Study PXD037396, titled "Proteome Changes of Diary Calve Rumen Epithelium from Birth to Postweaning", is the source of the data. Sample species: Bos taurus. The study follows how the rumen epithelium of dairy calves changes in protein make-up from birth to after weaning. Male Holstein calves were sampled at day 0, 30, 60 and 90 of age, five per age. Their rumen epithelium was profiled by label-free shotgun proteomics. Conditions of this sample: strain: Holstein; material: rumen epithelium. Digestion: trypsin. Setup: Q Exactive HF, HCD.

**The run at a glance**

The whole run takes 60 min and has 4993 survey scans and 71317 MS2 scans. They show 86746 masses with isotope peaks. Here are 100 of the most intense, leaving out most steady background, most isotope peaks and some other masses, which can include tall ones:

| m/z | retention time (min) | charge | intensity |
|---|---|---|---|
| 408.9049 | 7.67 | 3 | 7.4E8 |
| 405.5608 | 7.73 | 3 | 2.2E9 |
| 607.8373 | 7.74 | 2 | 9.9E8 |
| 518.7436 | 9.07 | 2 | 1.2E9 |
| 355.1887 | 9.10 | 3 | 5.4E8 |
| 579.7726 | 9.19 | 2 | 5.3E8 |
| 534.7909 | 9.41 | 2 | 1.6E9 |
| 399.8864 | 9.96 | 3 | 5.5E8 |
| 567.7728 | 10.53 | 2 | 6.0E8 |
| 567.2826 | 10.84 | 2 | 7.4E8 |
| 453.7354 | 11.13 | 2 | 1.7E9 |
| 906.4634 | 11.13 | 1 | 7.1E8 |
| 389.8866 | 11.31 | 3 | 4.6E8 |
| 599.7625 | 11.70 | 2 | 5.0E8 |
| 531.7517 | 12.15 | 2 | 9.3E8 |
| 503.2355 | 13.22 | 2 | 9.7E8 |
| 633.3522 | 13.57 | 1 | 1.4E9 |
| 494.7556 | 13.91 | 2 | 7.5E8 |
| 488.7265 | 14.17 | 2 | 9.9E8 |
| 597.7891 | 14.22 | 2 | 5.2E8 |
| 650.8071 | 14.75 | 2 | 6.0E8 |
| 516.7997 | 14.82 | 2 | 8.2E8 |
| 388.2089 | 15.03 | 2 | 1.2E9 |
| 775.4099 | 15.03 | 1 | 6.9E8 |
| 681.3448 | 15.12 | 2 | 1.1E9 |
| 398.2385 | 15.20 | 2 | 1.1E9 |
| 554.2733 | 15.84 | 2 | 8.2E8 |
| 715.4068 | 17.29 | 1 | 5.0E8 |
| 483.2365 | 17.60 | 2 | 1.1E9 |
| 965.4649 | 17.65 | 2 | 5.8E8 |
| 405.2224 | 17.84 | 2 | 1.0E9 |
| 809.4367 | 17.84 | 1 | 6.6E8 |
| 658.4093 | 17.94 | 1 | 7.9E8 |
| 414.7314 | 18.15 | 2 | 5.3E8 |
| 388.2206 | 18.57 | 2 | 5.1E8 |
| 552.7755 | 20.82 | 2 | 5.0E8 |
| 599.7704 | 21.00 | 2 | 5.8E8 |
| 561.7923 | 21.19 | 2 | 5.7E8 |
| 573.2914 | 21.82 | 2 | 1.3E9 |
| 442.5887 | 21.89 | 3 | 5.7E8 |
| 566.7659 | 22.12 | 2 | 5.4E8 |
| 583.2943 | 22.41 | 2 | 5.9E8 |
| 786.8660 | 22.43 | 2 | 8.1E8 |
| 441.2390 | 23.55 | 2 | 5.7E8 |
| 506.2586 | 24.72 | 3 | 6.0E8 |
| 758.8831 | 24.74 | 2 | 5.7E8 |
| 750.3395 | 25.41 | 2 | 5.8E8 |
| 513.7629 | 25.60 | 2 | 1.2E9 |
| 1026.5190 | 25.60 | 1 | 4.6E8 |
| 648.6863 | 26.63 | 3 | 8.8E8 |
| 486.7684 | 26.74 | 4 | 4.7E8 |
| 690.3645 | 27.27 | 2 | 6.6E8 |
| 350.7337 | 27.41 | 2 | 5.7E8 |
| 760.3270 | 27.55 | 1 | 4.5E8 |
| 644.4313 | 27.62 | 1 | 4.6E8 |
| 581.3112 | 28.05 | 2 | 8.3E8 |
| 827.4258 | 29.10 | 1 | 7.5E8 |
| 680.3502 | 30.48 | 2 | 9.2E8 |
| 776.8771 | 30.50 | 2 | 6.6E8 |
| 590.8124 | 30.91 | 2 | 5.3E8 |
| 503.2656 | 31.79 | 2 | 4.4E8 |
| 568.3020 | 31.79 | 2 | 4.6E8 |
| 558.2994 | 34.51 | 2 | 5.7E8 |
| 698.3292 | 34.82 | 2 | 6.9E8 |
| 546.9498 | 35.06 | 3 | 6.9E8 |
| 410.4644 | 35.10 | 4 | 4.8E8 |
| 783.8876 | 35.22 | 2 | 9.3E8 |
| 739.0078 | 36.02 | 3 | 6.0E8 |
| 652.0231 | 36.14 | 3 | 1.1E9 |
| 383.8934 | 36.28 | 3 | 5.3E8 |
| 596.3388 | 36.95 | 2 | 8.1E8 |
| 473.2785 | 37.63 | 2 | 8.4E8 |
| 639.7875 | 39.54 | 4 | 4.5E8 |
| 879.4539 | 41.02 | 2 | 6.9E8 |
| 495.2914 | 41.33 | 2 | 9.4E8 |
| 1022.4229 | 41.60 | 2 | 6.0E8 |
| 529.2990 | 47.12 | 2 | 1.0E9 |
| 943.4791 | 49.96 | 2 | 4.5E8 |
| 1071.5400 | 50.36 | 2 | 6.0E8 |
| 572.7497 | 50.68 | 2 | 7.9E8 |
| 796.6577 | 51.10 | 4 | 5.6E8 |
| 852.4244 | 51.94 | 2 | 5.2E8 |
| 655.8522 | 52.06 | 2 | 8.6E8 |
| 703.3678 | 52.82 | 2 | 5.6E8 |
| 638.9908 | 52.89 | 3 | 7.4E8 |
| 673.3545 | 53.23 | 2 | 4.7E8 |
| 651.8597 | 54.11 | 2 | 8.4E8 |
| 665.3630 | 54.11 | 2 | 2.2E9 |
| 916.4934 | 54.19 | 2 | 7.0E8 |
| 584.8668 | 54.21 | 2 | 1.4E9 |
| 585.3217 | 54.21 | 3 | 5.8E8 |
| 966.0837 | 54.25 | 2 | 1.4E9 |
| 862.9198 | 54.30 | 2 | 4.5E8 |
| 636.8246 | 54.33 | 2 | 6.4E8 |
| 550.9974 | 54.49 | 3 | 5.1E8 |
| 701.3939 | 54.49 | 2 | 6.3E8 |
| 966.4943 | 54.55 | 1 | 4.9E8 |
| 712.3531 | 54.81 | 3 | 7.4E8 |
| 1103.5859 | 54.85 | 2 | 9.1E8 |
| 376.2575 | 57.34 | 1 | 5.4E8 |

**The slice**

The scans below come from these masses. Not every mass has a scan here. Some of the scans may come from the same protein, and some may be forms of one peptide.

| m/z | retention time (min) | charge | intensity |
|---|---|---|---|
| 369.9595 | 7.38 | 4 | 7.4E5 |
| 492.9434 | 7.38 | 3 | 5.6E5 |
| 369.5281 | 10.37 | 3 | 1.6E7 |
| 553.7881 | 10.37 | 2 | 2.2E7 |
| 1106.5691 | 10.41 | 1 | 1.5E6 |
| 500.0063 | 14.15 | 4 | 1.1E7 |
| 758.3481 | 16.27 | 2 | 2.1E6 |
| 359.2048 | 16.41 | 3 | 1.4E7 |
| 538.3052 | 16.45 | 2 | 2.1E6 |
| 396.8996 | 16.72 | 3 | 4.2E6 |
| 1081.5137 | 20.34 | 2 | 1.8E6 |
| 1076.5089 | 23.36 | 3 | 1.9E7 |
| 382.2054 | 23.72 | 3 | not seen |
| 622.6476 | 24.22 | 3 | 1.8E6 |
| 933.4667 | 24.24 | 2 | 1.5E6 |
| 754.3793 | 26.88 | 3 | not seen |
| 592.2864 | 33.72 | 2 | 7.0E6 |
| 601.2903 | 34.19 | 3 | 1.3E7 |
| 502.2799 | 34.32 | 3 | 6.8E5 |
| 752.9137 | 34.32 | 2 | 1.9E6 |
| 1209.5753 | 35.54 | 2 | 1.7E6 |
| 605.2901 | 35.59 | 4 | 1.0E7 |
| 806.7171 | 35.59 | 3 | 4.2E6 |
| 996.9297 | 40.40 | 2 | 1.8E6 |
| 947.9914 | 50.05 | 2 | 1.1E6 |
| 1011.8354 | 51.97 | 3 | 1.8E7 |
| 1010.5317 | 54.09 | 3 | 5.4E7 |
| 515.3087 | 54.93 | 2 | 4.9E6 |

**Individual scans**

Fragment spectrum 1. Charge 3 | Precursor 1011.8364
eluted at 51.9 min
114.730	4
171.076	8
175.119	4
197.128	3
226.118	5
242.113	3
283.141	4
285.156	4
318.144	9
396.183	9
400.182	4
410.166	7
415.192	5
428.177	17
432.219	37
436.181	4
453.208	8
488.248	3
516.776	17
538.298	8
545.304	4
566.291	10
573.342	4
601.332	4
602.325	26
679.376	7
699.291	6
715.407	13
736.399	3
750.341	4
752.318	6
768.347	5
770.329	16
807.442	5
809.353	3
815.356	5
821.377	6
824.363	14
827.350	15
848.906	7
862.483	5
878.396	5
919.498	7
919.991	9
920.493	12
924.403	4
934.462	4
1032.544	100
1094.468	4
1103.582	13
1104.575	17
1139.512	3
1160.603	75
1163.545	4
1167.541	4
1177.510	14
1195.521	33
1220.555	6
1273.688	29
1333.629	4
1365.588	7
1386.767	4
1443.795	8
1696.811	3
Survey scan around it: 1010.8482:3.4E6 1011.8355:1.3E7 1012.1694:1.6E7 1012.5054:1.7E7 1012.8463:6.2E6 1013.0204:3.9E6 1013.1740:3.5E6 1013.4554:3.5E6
Peak labels: 171.08 [internal P(+15.99)G]; 175.12 [y1]; 226.12 [internal PQ]; 242.11 [b3]; 283.14 [internal GPQ]; 318.14 [internal P(+15.99)GF]; 400.18 [a5]; 410.17 [b5-H2O]; 415.19 [y4-NH3]; 428.18 [b5]; 432.22 [y4]; 453.21 [internal P(+15.99)GPQG]; 488.25 [internal P(+15.99)GFLG]; 516.78 [y10²⁺]; 545.30 [y5]; 566.29 [internal P(+15.99)GPQGL]; 601.33 [internal P(+15.99)GFLGL]; 602.33 [y6]; 699.29 [b8]; 715.41 [y7]; 752.32 [b9-H2O]; 770.33 [b9]; 827.35 [b10]; 862.48 [y8]; 919.50 [y9]; 919.99 [y19²⁺]; 920.49 [y19²⁺ 13C]; 924.40 [b11]; 1032.54 [y10]; 1094.47 [b13]; 1103.58 [y11]; 1160.60 [y12]; 1177.51 [b14-H2O]; 1195.52 [b14]; 1273.69 [y13]; 1365.59 [b16]; 1386.77 [y14]; 1443.80 [y15]
Best hit: GPSGEP(+15.99)GTAGPP(+15.99)GTP(+15.99)GPQGLLGAP(+15.99)GFLGLP(+15.99)GSR
Confidence: moderate, 75%
From: Collagen alpha-2(I) chain (COL1A2, P02465), if the peptide is right

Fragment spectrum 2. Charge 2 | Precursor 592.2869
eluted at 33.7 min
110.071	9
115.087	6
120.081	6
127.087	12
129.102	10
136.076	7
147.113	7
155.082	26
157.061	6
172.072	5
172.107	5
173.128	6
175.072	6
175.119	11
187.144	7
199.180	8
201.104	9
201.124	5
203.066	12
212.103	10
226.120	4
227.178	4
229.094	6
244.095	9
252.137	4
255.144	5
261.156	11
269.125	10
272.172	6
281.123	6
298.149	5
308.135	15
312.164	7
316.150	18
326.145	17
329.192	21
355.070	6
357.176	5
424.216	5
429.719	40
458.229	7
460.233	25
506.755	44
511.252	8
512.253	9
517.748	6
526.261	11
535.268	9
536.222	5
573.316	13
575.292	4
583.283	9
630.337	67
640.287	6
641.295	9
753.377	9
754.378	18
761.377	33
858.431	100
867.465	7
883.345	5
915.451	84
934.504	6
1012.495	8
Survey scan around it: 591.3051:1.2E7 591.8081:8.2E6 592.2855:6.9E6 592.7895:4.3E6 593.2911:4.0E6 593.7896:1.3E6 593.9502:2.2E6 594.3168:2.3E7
Peak labels: 127.09 [internal GP-CO]; 155.08 [internal GP]; 172.07 [b3]; 175.12 [y1]; 212.10 [internal GGP]; 255.14 [y2-NH3]; 269.13 [b4]; 272.17 [y2]; 298.15 [a5]; 308.14 [b5-H2O]; 312.16 [y3-NH3]; 326.15 [b5]; 329.19 [y3]; 429.72 [y8²⁺]; 458.23 [y9²⁺]; 460.23 [y4]; 506.76 [y10²⁺]; 535.27 [y11²⁺]; 536.22 [b7-H2O]; 573.32 [y5]; 583.28 [p-H2O²⁺]; 630.34 [y6]; 761.38 [y7]; 858.43 [y8]; 915.45 [y9]
Best hit: GGGPGPMGLMGPR
Confidence: very strong, 99%
From: Collagen alpha-2(I) chain (COL1A2, P02465)
Looks chimeric with: SDLLLESYNK (2+), giving 147.11 [y1]; 203.07 [b2]; 261.16 [y2]; 316.15 [b3]; 424.22 [y3]; 511.25 [y4]; 753.38 [y6]

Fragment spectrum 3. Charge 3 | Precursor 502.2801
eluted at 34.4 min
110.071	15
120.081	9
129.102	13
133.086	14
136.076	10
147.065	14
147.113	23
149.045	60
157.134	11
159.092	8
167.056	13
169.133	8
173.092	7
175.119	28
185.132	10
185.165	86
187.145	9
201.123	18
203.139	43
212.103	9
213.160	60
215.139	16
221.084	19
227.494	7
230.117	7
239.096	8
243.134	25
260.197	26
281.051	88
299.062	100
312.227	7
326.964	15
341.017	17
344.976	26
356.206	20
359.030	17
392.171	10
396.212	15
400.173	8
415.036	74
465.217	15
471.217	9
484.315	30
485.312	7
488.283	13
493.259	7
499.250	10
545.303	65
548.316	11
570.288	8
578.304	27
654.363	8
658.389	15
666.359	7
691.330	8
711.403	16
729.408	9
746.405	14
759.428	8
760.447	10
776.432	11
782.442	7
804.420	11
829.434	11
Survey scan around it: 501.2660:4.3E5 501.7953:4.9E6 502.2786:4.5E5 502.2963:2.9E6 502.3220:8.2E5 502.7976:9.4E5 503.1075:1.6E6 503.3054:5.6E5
Peak labels: 110.07 [imm. H]; 175.12 [y1]; 465.22 [b5]; 488.28 [y4]; 545.30 [y5]; 578.30 [b6]; 658.39 [y6]; 759.43 [y7]; 829.43 [b9-H2O]
Best hit: NAAHALPATLGALER
Confidence: very strong, 99%
From: Procollagen galactosyltransferase 1 (COLGALT1, A5PK45)

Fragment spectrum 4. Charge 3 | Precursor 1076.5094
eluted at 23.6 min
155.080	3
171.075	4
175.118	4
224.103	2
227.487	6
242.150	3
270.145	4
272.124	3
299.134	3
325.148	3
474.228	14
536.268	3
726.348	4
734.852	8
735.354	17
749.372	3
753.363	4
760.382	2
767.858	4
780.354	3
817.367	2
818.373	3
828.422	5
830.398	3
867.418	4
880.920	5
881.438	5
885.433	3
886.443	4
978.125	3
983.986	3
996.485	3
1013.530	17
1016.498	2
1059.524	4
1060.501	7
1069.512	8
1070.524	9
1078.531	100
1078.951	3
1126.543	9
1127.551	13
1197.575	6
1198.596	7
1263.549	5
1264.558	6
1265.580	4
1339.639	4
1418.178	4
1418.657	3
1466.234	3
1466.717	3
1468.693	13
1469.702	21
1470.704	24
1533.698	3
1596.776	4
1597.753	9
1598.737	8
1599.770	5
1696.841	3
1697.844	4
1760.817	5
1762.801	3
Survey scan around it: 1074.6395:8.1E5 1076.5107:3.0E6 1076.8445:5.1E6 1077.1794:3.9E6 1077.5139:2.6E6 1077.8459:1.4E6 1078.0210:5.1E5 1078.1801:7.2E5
Peak labels: 155.08 [b2]; 175.12 [y1]; 224.10 [b3-H2O]; 270.15 [internal P(+15.99)GV]; 272.12 [internal P(+15.99)GT]; 299.13 [b4]; 325.15 [internal GPP(+15.99)G]; 474.23 [y4]; 726.35 [y16-NH3²⁺]; 734.85 [y16²⁺]; 828.42 [y8]; 867.42 [y9-H2O]; 885.43 [y9]; 1069.51 [y11]; 1070.52 [y11 13C]; 1126.54 [y12]; 1127.55 [y12 13C]; 1197.58 [y13]; 1263.55 [b14]; 1264.56 [b14 13C]; 1468.69 [y16]; 1469.70 [y16 13C]; 1470.70 [y16 13C2]; 1596.78 [y18]
Best hit: GPSGPP(+15.99)GPDGNKGEP(+15.99)GVVGAP(+15.99)GTAGPSGPSGLP(+15.99)GER
Confidence: very weak, 30%
Runners-up: GPSGPPGP(+15.99)DGNKGEP(+15.99)GVVGAP(+15.99)GTAGPSGPSGLP(+15.99)GER (very weak, 5%)
The site of the modification is ambiguous.
From: Collagen alpha-2(I) chain (COL1A2, P02465), if the peptide is right

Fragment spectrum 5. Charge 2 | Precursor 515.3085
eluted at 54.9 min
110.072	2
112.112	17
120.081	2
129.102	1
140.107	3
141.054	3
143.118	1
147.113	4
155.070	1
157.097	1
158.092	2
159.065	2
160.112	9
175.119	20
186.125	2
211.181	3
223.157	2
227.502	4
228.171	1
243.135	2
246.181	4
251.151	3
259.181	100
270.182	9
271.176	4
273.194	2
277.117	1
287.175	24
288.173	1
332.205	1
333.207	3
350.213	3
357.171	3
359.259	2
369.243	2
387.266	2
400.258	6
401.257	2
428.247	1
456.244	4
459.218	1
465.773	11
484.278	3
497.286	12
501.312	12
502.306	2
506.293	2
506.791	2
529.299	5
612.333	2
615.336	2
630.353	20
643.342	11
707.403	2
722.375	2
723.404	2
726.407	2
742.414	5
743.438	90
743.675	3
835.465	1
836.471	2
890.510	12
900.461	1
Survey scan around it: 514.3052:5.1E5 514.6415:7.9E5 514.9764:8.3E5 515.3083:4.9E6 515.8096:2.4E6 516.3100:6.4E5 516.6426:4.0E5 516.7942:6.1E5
Peak labels: 158.09 [y1-NH3]; 175.12 [y1]; 186.13 [b2]; 243.14 [y4-NH3²⁺]; 259.18 [a3]; 271.18 [y2-NH3]; 287.18 [b3]; 387.27 [y3]; 400.26 [b4]; 428.25 [b8²⁺]; 456.24 [internal IQDV]; 484.28 [y4-H2O]; 502.31 [y4]; 506.29 [p-H2O²⁺]; 506.79 [p-NH3²⁺]; 630.35 [y5]; 643.34 [b6]; 726.41 [y6-NH3]; 742.41 [b7]; 743.44 [y6]
Best hit: KGTIQDVLR
Confidence: very strong, 99%
From: AP-2 complex subunit alpha-2 (AP2A2, Q0VCK5)

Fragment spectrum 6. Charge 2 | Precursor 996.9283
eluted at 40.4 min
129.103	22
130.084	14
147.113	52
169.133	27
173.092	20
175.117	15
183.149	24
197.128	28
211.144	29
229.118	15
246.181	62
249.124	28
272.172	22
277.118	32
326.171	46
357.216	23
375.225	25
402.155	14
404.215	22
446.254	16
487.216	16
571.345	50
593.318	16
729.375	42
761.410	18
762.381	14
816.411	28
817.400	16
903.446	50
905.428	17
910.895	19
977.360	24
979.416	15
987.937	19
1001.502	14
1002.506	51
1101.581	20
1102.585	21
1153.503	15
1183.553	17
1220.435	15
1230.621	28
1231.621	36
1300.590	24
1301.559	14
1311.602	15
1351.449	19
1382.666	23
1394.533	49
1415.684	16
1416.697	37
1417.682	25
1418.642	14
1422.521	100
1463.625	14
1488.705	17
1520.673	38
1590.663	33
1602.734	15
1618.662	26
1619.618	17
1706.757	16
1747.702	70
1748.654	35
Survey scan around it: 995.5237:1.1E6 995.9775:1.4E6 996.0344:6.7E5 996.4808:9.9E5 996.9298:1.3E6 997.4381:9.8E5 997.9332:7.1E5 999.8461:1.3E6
Peak labels: 129.10 [y1-H2O]; 130.08 [y1-NH3]; 147.11 [y1]; 173.09 [b2]; 246.18 [y2]; 326.17 [internal PVE]; 357.22 [y3-H2O]; 375.23 [y3]; 402.16 [b4]; 571.35 [y5]; 910.90 [y16²⁺]; 977.36 [b9]; 987.94 [p-H2O²⁺]; 1153.50 [y10]; 1220.44 [b11]; 1300.59 [y11]; 1394.53 [a13]; 1422.52 [b13]; 1463.63 [y12]; 1520.67 [y13]; 1618.66 [b15]; 1706.76 [y15]; 1747.70 [b16]
Best hit: TANDAGYFDNEMAPVEVK and a sodium ion in place of a proton (+21.982 Da), position not fixed by the fragments
Confidence: strong, 90%
From: 3-ketoacyl-CoA thiolase, mitochondrial (ACAA2, Q3T0R7)

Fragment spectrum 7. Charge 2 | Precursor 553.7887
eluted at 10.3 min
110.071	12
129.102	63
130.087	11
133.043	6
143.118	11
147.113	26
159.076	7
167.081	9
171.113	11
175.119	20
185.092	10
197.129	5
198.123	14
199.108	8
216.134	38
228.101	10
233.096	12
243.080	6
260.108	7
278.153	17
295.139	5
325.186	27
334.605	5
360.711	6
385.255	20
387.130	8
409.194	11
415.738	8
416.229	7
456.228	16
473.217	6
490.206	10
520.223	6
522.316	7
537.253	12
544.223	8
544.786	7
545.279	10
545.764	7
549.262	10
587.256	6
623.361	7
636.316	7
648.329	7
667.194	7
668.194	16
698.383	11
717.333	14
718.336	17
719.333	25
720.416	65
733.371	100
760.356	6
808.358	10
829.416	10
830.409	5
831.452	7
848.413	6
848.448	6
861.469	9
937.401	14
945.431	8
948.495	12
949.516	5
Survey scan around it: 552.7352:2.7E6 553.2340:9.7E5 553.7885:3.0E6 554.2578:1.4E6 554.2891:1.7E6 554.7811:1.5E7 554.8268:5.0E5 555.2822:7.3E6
Peak labels: 129.10 [y1-H2O]; 130.09 [y1-NH3]; 147.11 [y1]; 159.08 [b2]; 228.10 [b3-H2O]; 278.15 [y2]; 325.19 [internal PVQ]; 409.19 [y3]; 456.23 [internal PVQM]; 520.22 [y4-NH3]; 537.25 [y4]; 544.79 [p-H2O²⁺]; 545.28 [p-NH3²⁺]; 636.32 [y5]; 698.38 [b7]; 733.37 [y6]; 829.42 [b8]; 861.47 [y7]; 948.50 [y8]
Best hit: GTSKPVQMMK
Confidence: very strong, 99%
From: Serpin domain-containing protein (LOC519132, A0AAA9SCI0)

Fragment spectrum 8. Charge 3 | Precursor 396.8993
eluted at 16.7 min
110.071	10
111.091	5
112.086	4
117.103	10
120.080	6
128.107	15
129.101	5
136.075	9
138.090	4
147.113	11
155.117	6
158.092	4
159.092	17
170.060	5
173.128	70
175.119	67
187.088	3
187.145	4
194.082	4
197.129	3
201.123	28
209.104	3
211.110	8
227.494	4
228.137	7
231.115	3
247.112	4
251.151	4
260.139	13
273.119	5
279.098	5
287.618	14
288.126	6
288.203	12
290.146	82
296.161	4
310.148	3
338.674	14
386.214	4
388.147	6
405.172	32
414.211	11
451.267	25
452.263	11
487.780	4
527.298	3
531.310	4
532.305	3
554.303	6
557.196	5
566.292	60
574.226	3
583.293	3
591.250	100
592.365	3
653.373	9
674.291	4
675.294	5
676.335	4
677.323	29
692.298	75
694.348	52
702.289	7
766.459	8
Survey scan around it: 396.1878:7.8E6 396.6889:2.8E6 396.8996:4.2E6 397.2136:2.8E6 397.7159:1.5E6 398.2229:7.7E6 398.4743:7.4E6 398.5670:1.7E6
Peak labels: 110.07 [imm. H]; 112.09 [imm. R-NH3]; 158.09 [y1-NH3]; 175.12 [y1]; 187.15 [a2]; 197.13 [b2-H2O]; 288.20 [y2]; 452.26 [y7²⁺]; 487.78 [y8²⁺]; 554.30 [y4]; 653.37 [y5]; 766.46 [y6]
Best hit: ITAHLVHELR
Confidence: strong, 90%
From: 3-ketoacyl-CoA thiolase, mitochondrial (ACAA2, Q3T0R7)

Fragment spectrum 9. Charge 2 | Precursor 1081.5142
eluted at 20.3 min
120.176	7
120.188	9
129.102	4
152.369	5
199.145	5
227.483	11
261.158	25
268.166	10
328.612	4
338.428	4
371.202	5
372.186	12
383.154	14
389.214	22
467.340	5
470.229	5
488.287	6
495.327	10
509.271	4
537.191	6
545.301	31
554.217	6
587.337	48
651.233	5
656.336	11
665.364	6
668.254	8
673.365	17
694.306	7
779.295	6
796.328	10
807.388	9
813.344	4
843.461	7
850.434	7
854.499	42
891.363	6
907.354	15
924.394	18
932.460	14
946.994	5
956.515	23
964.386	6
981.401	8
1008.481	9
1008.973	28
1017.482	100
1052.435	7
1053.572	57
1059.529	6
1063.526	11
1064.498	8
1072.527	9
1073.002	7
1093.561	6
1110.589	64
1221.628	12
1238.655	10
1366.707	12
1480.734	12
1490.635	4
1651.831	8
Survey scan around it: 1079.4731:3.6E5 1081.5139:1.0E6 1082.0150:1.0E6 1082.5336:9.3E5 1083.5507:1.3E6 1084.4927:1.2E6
Peak labels: 129.10 [y1-H2O]; 261.16 [y3]; 371.20 [y4-H2O]; 372.19 [y4-NH3]; 383.15 [internal P(+15.99)GPD]; 389.21 [y4]; 488.29 [y5]; 509.27 [internal PP(+15.99)GLQ]; 545.30 [y6]; 554.22 [internal P(+15.99)GPDGN]; 656.34 [y7-NH3]; 673.37 [y7]; 779.30 [b9-NH3]; 796.33 [b9]; 843.46 [y9]; 907.35 [b11-NH3]; 924.39 [b11]; 932.46 [y20²⁺]; 956.52 [y10]; 1008.48 [y22-H2O²⁺]; 1008.97 [y22-NH3²⁺]; 1017.48 [y22²⁺]; 1052.44 [b12]; 1053.57 [y11]; 1072.53 [p-H2O²⁺]; 1073.00 [p-NH3²⁺]; 1093.56 [y12-NH3]; 1110.59 [y12]; 1221.63 [y13-NH3]; 1238.66 [y13]; 1366.71 [y15]; 1480.73 [y16]; 1651.83 [y18]
Best hit: GAP(+15.99)GPDGNNGAQGPP(+15.99)GLQGVQGGK
Confidence: moderate, 70%
From: Collagen alpha-2(I) chain (COL1A2, P02465), if the peptide is right

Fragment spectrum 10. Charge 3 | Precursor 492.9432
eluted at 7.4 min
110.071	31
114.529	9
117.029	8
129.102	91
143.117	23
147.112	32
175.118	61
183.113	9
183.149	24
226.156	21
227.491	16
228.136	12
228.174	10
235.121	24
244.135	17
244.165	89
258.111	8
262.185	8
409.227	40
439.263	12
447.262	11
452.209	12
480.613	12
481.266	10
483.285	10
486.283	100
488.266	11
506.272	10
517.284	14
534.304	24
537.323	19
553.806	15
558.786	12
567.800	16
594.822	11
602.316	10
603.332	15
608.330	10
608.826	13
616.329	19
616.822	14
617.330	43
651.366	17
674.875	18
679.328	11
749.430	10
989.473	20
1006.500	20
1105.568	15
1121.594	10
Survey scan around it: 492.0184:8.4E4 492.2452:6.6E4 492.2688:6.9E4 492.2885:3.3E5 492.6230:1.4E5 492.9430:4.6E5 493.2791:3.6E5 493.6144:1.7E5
Peak labels: 110.07 [imm. H]; 129.10 [y1-H2O]; 147.11 [y1]; 226.16 [y2-H2O]; 228.17 [b2]; 244.17 [y2]; 439.26 [y8²⁺]; 488.27 [y9-NH3²⁺]; 506.27 [internal PHTAV]; 558.79 [b10-H2O²⁺]; 567.80 [b10²⁺]; 608.33 [b11-H2O²⁺]; 608.83 [b11-NH3²⁺]; 616.33 [y11-H2O²⁺]; 616.82 [y11-NH3²⁺]; 617.33 [b11²⁺]; 674.88 [y12²⁺]; 749.43 [y7]; 1121.59 [y10]
Best hit: KVQEDKPHTAVPK
Confidence: very strong, 99%
From: Caldesmon 1 (CALD1, A0AAA9TRW0)

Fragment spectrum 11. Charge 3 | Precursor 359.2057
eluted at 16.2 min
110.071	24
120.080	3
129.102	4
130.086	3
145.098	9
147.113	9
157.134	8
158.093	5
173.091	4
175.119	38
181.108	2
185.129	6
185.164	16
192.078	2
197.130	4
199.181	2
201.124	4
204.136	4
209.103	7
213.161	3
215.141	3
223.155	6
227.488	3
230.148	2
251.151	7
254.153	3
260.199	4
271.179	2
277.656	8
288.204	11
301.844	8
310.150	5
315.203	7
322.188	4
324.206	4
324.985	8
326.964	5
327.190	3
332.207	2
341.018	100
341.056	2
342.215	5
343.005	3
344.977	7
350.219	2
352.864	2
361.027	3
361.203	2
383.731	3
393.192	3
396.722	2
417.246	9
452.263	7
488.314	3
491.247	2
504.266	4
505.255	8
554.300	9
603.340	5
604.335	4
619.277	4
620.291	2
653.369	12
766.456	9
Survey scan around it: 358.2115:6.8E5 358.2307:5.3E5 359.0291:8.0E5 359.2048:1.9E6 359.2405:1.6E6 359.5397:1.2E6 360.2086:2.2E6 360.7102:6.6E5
Compared with scan 8, this peptide measures about 113.08 Da lighter. The peaks in common include scan 8's y1, y2, y4, y5, y6 and y7²⁺.
Peak labels: 110.07 [imm. H]; 145.10 [a2]; 158.09 [y1-NH3]; 173.09 [b2]; 175.12 [y1]; 271.18 [y2-NH3]; 277.66 [y4²⁺]; 288.20 [y2]; 301.84 [y7³⁺]; 310.15 [b3]; 322.19 [internal AHL]; 327.19 [y5²⁺]; 350.22 [internal HLV]; 383.73 [y6²⁺]; 417.25 [y3]; 452.26 [y7²⁺]; 554.30 [y4]; 653.37 [y5]; 766.46 [y6]
Best hit: TAHLVHELR
Confidence: very strong, 99%
From: 3-ketoacyl-CoA thiolase, mitochondrial (ACAA2, Q3T0R7)

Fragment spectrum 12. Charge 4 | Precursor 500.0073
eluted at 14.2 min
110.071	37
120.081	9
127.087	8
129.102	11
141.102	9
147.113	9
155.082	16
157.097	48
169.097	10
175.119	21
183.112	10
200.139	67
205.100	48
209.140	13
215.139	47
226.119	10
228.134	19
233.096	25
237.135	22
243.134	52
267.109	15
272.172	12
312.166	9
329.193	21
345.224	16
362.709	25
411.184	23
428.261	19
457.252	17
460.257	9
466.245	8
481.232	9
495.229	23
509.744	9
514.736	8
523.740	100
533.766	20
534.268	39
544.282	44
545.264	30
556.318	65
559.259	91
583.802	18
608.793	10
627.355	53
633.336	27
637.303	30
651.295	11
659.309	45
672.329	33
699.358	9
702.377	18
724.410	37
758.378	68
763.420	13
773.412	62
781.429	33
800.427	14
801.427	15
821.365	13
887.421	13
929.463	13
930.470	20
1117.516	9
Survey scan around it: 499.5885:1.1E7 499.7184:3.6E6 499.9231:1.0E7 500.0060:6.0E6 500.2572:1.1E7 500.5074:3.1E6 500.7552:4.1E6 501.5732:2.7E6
Peak labels: 110.07 [imm. H]; 127.09 [internal GP-CO]; 129.10 [internal VG-CO]; 141.10 [internal PA-CO]; 155.08 [internal GP]; 157.10 [internal VG]; 169.10 [internal PA]; 175.12 [y1]; 226.12 [internal GPA]; 228.13 [internal GAV]; 272.17 [y2]; 312.17 [y3-NH3]; 329.19 [y3]; 362.71 [y8²⁺]; 411.18 [b8²⁺]; 428.26 [y4]; 481.23 [b16³⁺]; 495.23 [b10²⁺]; 514.74 [b11-H2O²⁺]; 523.74 [b11²⁺]; 556.32 [y6]; 559.26 [b12²⁺]; 608.79 [b13²⁺]; 627.36 [y7]; 637.30 [b14²⁺]; 651.30 [b6]; 724.41 [y8]; 758.38 [y18-NH3²⁺]; 781.43 [y9]; 821.37 [b8]; 930.47 [y21²⁺]; 1117.52 [b12]
Best hit: HGNRGEP(+15.99)GPAGAVGPAGAVGPR
Confidence: moderate, 70%
From: Collagen alpha-2(I) chain (COL1A2, P02465), if the peptide is right

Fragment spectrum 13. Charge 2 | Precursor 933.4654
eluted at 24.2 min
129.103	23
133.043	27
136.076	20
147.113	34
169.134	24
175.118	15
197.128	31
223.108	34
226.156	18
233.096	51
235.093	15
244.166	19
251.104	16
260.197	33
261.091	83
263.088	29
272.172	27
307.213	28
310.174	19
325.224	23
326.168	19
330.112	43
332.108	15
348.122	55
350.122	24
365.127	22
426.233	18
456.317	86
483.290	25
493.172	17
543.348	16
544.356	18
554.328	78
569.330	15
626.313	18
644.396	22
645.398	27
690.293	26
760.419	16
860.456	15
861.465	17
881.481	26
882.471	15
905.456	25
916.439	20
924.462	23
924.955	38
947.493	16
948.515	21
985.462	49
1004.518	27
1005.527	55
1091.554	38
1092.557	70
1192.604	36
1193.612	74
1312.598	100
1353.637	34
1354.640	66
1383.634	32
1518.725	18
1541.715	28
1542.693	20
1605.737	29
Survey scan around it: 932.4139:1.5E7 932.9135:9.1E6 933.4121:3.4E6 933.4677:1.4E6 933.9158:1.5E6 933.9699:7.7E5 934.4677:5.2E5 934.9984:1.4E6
Peak labels: 129.10 [y1-H2O]; 136.08 [imm. Y]; 147.11 [y1]; 226.16 [b2]; 307.21 [b3-H2O]; 310.17 [y2]; 325.22 [b3]; 426.23 [internal PVSAA]; 483.29 [b5]; 554.33 [b6]; 626.31 [y5]; 881.48 [b9]; 924.46 [p-H2O²⁺]; 924.96 [p-NH3²⁺]; 985.46 [y8]; 1312.60 [y11]; 1354.64 [b13]; 1383.63 [y12]; 1541.72 [y14]
Best hit: KPVSAAPTEPFDNTTYK
Confidence: very strong, 99%
From: NADH dehydrogenase [ubiquinone] flavoprotein 3, mitochondrial (NDUFV3, P25712)
Looks chimeric with: MESYC(+57.02)TSGSTDTSPVIK (2+), giving 260.20 [y2]; 261.09 [b2]; 348.12 [b3]; 456.32 [y4]; 543.35 [y5]; 644.40 [y6]; 1004.52 [y10]; 1091.55 [y11]; 1192.60 [y12]

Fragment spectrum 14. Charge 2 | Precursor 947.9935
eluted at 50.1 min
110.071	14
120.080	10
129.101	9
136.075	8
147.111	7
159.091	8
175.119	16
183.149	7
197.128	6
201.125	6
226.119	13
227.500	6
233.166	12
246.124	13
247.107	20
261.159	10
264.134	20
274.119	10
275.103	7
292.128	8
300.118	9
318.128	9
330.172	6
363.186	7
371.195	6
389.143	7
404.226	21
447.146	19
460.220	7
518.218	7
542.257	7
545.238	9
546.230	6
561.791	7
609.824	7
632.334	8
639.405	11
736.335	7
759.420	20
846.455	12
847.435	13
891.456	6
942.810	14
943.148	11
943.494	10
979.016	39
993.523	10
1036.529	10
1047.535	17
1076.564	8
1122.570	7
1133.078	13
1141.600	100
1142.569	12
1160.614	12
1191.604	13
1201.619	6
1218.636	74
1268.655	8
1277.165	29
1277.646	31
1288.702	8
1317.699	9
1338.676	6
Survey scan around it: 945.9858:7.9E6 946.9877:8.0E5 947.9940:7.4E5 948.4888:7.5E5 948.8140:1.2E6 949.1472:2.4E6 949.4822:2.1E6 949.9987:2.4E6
Peak labels: 120.08 [imm. F]; 129.10 [y1-H2O]; 147.11 [y1]; 233.17 [a2]; 261.16 [b2]; 300.12 [internal STE-H2O]; 318.13 [internal STE]; 363.19 [y3]; 460.22 [internal PQFS]; 609.82 [y11²⁺]; 759.42 [y7]; 846.46 [y8]; 993.52 [y9]; 1201.62 [y11-NH3]; 1218.64 [y11]; 1317.70 [y12]
Best hit: FLSTEVPQFSPSLVSEK
Confidence: very strong, 99%
From: Metal transporter (CNNM4, F1MK24)

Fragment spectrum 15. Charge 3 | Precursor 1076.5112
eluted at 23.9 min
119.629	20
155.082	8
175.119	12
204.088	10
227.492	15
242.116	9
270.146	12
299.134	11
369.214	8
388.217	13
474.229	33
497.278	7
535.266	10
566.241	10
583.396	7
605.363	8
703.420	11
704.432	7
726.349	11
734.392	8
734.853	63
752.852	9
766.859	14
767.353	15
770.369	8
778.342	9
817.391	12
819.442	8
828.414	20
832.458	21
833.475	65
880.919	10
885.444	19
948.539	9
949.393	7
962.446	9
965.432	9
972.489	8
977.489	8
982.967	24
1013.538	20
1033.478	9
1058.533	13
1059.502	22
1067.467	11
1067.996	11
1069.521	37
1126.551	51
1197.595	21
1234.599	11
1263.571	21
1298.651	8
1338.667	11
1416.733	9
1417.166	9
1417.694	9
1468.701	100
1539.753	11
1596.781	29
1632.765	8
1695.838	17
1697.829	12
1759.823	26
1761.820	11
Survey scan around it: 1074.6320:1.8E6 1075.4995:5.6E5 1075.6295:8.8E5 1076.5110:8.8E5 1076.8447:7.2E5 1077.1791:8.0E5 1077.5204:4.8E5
Peak labels: 155.08 [b2]; 175.12 [y1]; 242.12 [b3]; 270.15 [internal P(+15.99)GV]; 299.13 [b4]; 369.21 [internal P(+15.99)GVV]; 474.23 [y4]; 535.27 [y11²⁺]; 726.35 [y16-NH3²⁺]; 734.85 [y16²⁺]; 766.86 [b17²⁺]; 770.37 [y17²⁺]; 778.34 [b9]; 828.41 [y8]; 885.44 [y9]; 949.39 [b11]; 965.43 [b22²⁺]; 972.49 [y10]; 1059.50 [b12-H2O]; 1069.52 [y11]; 1126.55 [y12]; 1197.60 [y13]; 1263.57 [b14]; 1298.65 [y14]; 1468.70 [y16]; 1539.75 [y17]; 1596.78 [y18]; 1695.84 [y19]; 1759.82 [b20]
Best hit: GPSGPP(+15.99)GPDGNKGEP(+15.99)GVVGAP(+15.99)GTAGPSGPSGLP(+15.99)GER
Confidence: moderate, 65%
From: Collagen alpha-2(I) chain (COL1A2, P02465), if the peptide is right

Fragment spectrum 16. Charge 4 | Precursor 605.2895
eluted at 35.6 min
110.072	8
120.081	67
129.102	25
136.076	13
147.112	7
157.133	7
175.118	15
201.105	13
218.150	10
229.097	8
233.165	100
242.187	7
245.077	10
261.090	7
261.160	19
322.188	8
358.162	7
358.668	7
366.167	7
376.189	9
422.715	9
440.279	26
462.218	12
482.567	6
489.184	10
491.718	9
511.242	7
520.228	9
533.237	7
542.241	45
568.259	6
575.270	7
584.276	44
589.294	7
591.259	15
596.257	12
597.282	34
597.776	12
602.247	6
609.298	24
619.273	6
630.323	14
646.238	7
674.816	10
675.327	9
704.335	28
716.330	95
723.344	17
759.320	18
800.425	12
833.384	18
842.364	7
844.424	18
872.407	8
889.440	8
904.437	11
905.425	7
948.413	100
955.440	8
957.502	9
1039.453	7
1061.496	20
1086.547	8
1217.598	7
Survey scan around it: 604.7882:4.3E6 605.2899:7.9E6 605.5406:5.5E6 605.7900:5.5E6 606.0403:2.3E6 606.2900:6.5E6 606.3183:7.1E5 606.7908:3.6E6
Peak labels: 110.07 [imm. H]; 136.08 [imm. Y]; 175.12 [y1]; 358.67 [y7²⁺]; 422.72 [y8²⁺]; 482.57 [y13³⁺]; 489.18 [internal PMME]; 568.26 [a5]; 596.26 [b5]; 602.25 [y6-NH3]; 609.30 [y11²⁺]; 619.27 [y6]; 674.82 [y12²⁺]; 716.33 [y7]; 723.34 [y13²⁺]; 759.32 [b6]; 844.42 [y8]; 872.41 [b7]; 955.44 [b8-H2O]; 957.50 [y9]; 1086.55 [y10]; 1217.60 [y11]
Best hit: IC(+57.02)ANHYITPMMELKPNAGSDR
Confidence: very strong, 99%
From: Ran-specific GTPase-activating protein (RANBP1, Q3T0M7)

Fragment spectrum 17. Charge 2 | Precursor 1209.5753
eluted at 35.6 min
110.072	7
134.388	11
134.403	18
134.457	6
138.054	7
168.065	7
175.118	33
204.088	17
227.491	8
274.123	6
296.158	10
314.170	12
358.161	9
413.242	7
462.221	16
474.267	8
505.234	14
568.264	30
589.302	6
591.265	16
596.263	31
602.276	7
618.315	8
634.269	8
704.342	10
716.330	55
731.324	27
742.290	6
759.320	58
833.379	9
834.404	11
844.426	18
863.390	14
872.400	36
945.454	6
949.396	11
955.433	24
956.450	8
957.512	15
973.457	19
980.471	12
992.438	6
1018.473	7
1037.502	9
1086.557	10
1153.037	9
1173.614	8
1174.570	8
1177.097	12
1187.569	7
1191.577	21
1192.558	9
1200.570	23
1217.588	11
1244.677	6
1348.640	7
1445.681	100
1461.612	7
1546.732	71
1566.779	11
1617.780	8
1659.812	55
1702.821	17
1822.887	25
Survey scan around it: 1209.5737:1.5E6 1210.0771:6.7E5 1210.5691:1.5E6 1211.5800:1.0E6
The same neutral mass as scan 16, at another charge and at about the same time. Recurring here: scan 16's b6, b7, y1, y7, y8, y9, y10 and y11.
Peak labels: 110.07 [imm. H]; 175.12 [y1]; 274.12 [b2]; 505.23 [y5]; 568.26 [a5]; 596.26 [b5]; 716.33 [y7]; 731.32 [b12²⁺]; 742.29 [b6-NH3]; 759.32 [b6]; 844.43 [y8]; 872.40 [b7]; 945.45 [a8]; 955.43 [b8-H2O]; 957.51 [y9]; 973.46 [b8]; 980.47 [y17²⁺]; 1037.50 [y18²⁺]; 1086.56 [y10]; 1153.04 [y20²⁺]; 1200.57 [p-H2O²⁺]; 1217.59 [y11]; 1348.64 [y12]; 1445.68 [y13]; 1461.61 [b12]; 1546.73 [y14]; 1659.81 [y15]; 1702.82 [b14]; 1822.89 [y16]
Best hit: IC(+57.02)ANHYITPMMELKPNAGSDR
Confidence: very strong, 99%
From: Ran-specific GTPase-activating protein (RANBP1, Q3T0M7)

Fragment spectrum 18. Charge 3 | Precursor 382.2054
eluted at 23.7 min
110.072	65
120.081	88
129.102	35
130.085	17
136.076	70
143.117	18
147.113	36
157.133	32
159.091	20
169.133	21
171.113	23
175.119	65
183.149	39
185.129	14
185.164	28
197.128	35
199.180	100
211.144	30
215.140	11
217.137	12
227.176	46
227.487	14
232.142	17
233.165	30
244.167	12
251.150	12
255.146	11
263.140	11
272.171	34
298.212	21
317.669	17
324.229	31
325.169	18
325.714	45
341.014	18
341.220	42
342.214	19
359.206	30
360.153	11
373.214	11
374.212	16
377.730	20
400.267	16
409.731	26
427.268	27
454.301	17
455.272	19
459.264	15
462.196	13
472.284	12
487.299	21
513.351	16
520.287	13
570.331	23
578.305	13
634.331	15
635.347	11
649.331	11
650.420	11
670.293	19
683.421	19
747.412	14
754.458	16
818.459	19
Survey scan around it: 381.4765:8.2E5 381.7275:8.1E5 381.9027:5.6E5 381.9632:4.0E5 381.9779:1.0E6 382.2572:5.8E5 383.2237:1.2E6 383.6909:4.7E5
Peak labels: 147.11 [y1]; 171.11 [a2]; 317.67 [y5²⁺]; 374.21 [y6²⁺]; 409.73 [y7²⁺]; 634.33 [y5]; 747.41 [y6]; 818.46 [y7]
Best hit: TPQAIC(+57.02)VDIK
Confidence: strong, 90%
From: Similar to granulysin isoform NKG5 (LOC616323, Q29RG7)

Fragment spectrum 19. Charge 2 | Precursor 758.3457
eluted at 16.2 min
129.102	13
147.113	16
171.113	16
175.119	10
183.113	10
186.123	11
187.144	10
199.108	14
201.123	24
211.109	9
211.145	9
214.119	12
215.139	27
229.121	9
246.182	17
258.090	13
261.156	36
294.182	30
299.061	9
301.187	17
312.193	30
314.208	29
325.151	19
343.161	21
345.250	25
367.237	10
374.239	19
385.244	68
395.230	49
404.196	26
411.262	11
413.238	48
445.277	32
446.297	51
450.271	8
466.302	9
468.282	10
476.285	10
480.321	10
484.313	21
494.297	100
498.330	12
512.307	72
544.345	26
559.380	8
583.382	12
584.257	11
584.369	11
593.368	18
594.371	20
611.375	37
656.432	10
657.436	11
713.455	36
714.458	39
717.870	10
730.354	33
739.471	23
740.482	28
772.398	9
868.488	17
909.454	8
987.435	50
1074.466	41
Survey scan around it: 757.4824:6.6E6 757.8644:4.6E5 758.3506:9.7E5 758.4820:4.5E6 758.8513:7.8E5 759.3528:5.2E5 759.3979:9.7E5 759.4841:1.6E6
Peak labels: 129.10 [y1-H2O]; 147.11 [y1]; 201.12 [a2]; 211.11 [b2-H2O]; 229.12 [b2]; 325.15 [b3-H2O]; 343.16 [b3]; 404.20 [y3]; 730.35 [y6]; 987.44 [y8]; 1074.47 [y9]
Best hit: EVNVSPC(+57.02)PTQPC(+57.02)K
Confidence: very strong, 99%
From: NPC intracellular cholesterol transporter 2 (NPC2, P79345)

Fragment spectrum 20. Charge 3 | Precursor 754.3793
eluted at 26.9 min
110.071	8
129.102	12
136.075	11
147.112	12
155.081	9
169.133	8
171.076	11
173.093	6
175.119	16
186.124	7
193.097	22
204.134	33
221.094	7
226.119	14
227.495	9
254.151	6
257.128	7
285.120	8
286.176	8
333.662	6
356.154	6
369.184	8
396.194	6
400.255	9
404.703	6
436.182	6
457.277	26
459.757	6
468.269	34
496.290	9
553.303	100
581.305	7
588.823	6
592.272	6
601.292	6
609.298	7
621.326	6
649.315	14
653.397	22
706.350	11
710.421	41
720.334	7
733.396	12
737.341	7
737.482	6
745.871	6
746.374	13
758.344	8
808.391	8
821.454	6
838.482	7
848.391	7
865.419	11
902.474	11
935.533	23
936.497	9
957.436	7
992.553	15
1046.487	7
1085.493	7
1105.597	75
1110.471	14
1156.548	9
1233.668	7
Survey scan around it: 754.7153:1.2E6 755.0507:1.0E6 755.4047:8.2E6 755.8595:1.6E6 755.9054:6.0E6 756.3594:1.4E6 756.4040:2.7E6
Peak labels: 129.10 [y1-H2O]; 136.08 [imm. Y]; 147.11 [y1]; 155.08 [internal GP]; 171.08 [internal P(+15.99)G]; 186.12 [y2-H2O]; 193.10 [a2]; 204.13 [y2]; 221.09 [b2]; 226.12 [internal PQ]; 254.15 [internal GPV]; 285.12 [internal P(+15.99)GN]; 286.18 [y3-NH3]; 356.15 [internal P(+15.99)GNA]; 400.26 [y4]; 457.28 [y5]; 459.76 [y10-NH3²⁺]; 468.27 [y10²⁺]; 553.30 [y12²⁺]; 588.82 [y13²⁺]; 653.40 [y7]; 710.42 [y8]; 821.45 [y9-NH3]; 838.48 [y9]; 935.53 [y10]; 957.44 [b11]; 992.55 [y11]; 1085.49 [b13]; 1105.60 [y12]; 1156.55 [b14]; 1233.67 [y14]
Best hit: GYP(+15.99)GNAGPVGAAGAP(+15.99)GPQGPVGPVGK
Confidence: weak, 60%
From: Collagen alpha-2(I) chain (COL1A2, P02465), if the peptide is right

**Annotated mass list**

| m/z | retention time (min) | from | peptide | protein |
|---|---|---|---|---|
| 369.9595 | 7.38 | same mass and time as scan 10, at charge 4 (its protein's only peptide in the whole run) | KVQEDKPHTAVPK | CALD1 (rests on one peptide) |
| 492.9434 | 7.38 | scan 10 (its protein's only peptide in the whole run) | KVQEDKPHTAVPK | CALD1 (rests on one peptide) |
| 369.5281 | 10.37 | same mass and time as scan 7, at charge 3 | GTSKPVQMMK | Serpin domain-containing protein (A0AAA9SCI0) |
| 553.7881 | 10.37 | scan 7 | GTSKPVQMMK | Serpin domain-containing protein (A0AAA9SCI0) |
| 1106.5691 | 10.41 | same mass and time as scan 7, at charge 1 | GTSKPVQMMK | Serpin domain-containing protein (A0AAA9SCI0) |
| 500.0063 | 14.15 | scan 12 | HGNRGEP(+15.99)GPAGAVGPAGAVGPR (uncertain) | COL1A2, if the peptide is right |
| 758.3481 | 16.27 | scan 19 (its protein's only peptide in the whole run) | EVNVSPC(+57.02)PTQPC(+57.02)K | NPC2 (rests on one peptide) |
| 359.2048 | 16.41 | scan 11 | TAHLVHELR | ACAA2 |
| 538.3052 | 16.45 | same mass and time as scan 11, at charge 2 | TAHLVHELR | ACAA2 |
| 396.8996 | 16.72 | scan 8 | ITAHLVHELR | ACAA2 |
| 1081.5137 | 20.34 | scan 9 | GAP(+15.99)GPDGNNGAQGPP(+15.99)GLQGVQGGK (uncertain) | COL1A2, if the peptide is right |
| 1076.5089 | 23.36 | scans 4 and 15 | GPSGPP(+15.99)GPDGNKGEP(+15.99)GVVGAP(+15.99)GTAGPSGPSGLP(+15.99)GER (uncertain) | COL1A2, if the peptide is right |
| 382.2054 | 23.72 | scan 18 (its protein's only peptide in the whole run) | TPQAIC(+57.02)VDIK | Similar to granulysin isoform NKG5 (Q29RG7) (rests on one peptide) |
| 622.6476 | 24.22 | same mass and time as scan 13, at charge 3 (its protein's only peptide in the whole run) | KPVSAAPTEPFDNTTYK | NDUFV3 (rests on one peptide) |
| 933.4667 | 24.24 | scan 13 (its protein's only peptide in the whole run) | KPVSAAPTEPFDNTTYK | NDUFV3 (rests on one peptide) |
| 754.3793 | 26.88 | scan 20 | GYP(+15.99)GNAGPVGAAGAP(+15.99)GPQGPVGPVGK (uncertain) | COL1A2, if the peptide is right |
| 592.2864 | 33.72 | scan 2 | GGGPGPMGLMGPR | COL1A2 |
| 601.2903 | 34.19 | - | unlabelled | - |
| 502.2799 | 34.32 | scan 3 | NAAHALPATLGALER | COLGALT1 |
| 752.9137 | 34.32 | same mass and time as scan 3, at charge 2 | NAAHALPATLGALER | COLGALT1 |
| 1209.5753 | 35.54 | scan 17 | IC(+57.02)ANHYITPMMELKPNAGSDR | RANBP1 |
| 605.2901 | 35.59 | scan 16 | IC(+57.02)ANHYITPMMELKPNAGSDR | RANBP1 |
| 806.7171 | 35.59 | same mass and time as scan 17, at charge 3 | IC(+57.02)ANHYITPMMELKPNAGSDR | RANBP1 |
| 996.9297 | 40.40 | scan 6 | TANDAGYFDNEMAPVEVK, carrying a sodium ion in place of a proton (+21.982 Da) at an undetermined site | ACAA2 |
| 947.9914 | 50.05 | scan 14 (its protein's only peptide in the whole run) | FLSTEVPQFSPSLVSEK | CNNM4 (rests on one peptide) |
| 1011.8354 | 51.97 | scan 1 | GPSGEP(+15.99)GTAGPP(+15.99)GTP(+15.99)GPQGLLGAP(+15.99)GFLGLP(+15.99)GSR (uncertain) | COL1A2, if the peptide is right |
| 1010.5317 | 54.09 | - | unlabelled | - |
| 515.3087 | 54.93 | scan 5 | KGTIQDVLR | AP2A2 |

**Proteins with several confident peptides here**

- Scans 6, 8 and 11: 3 peptides of 3-ketoacyl-CoA thiolase, mitochondrial (ACAA2, Q3T0R7). These scans cover residues 192-209 and 361-370 of its 397 residues.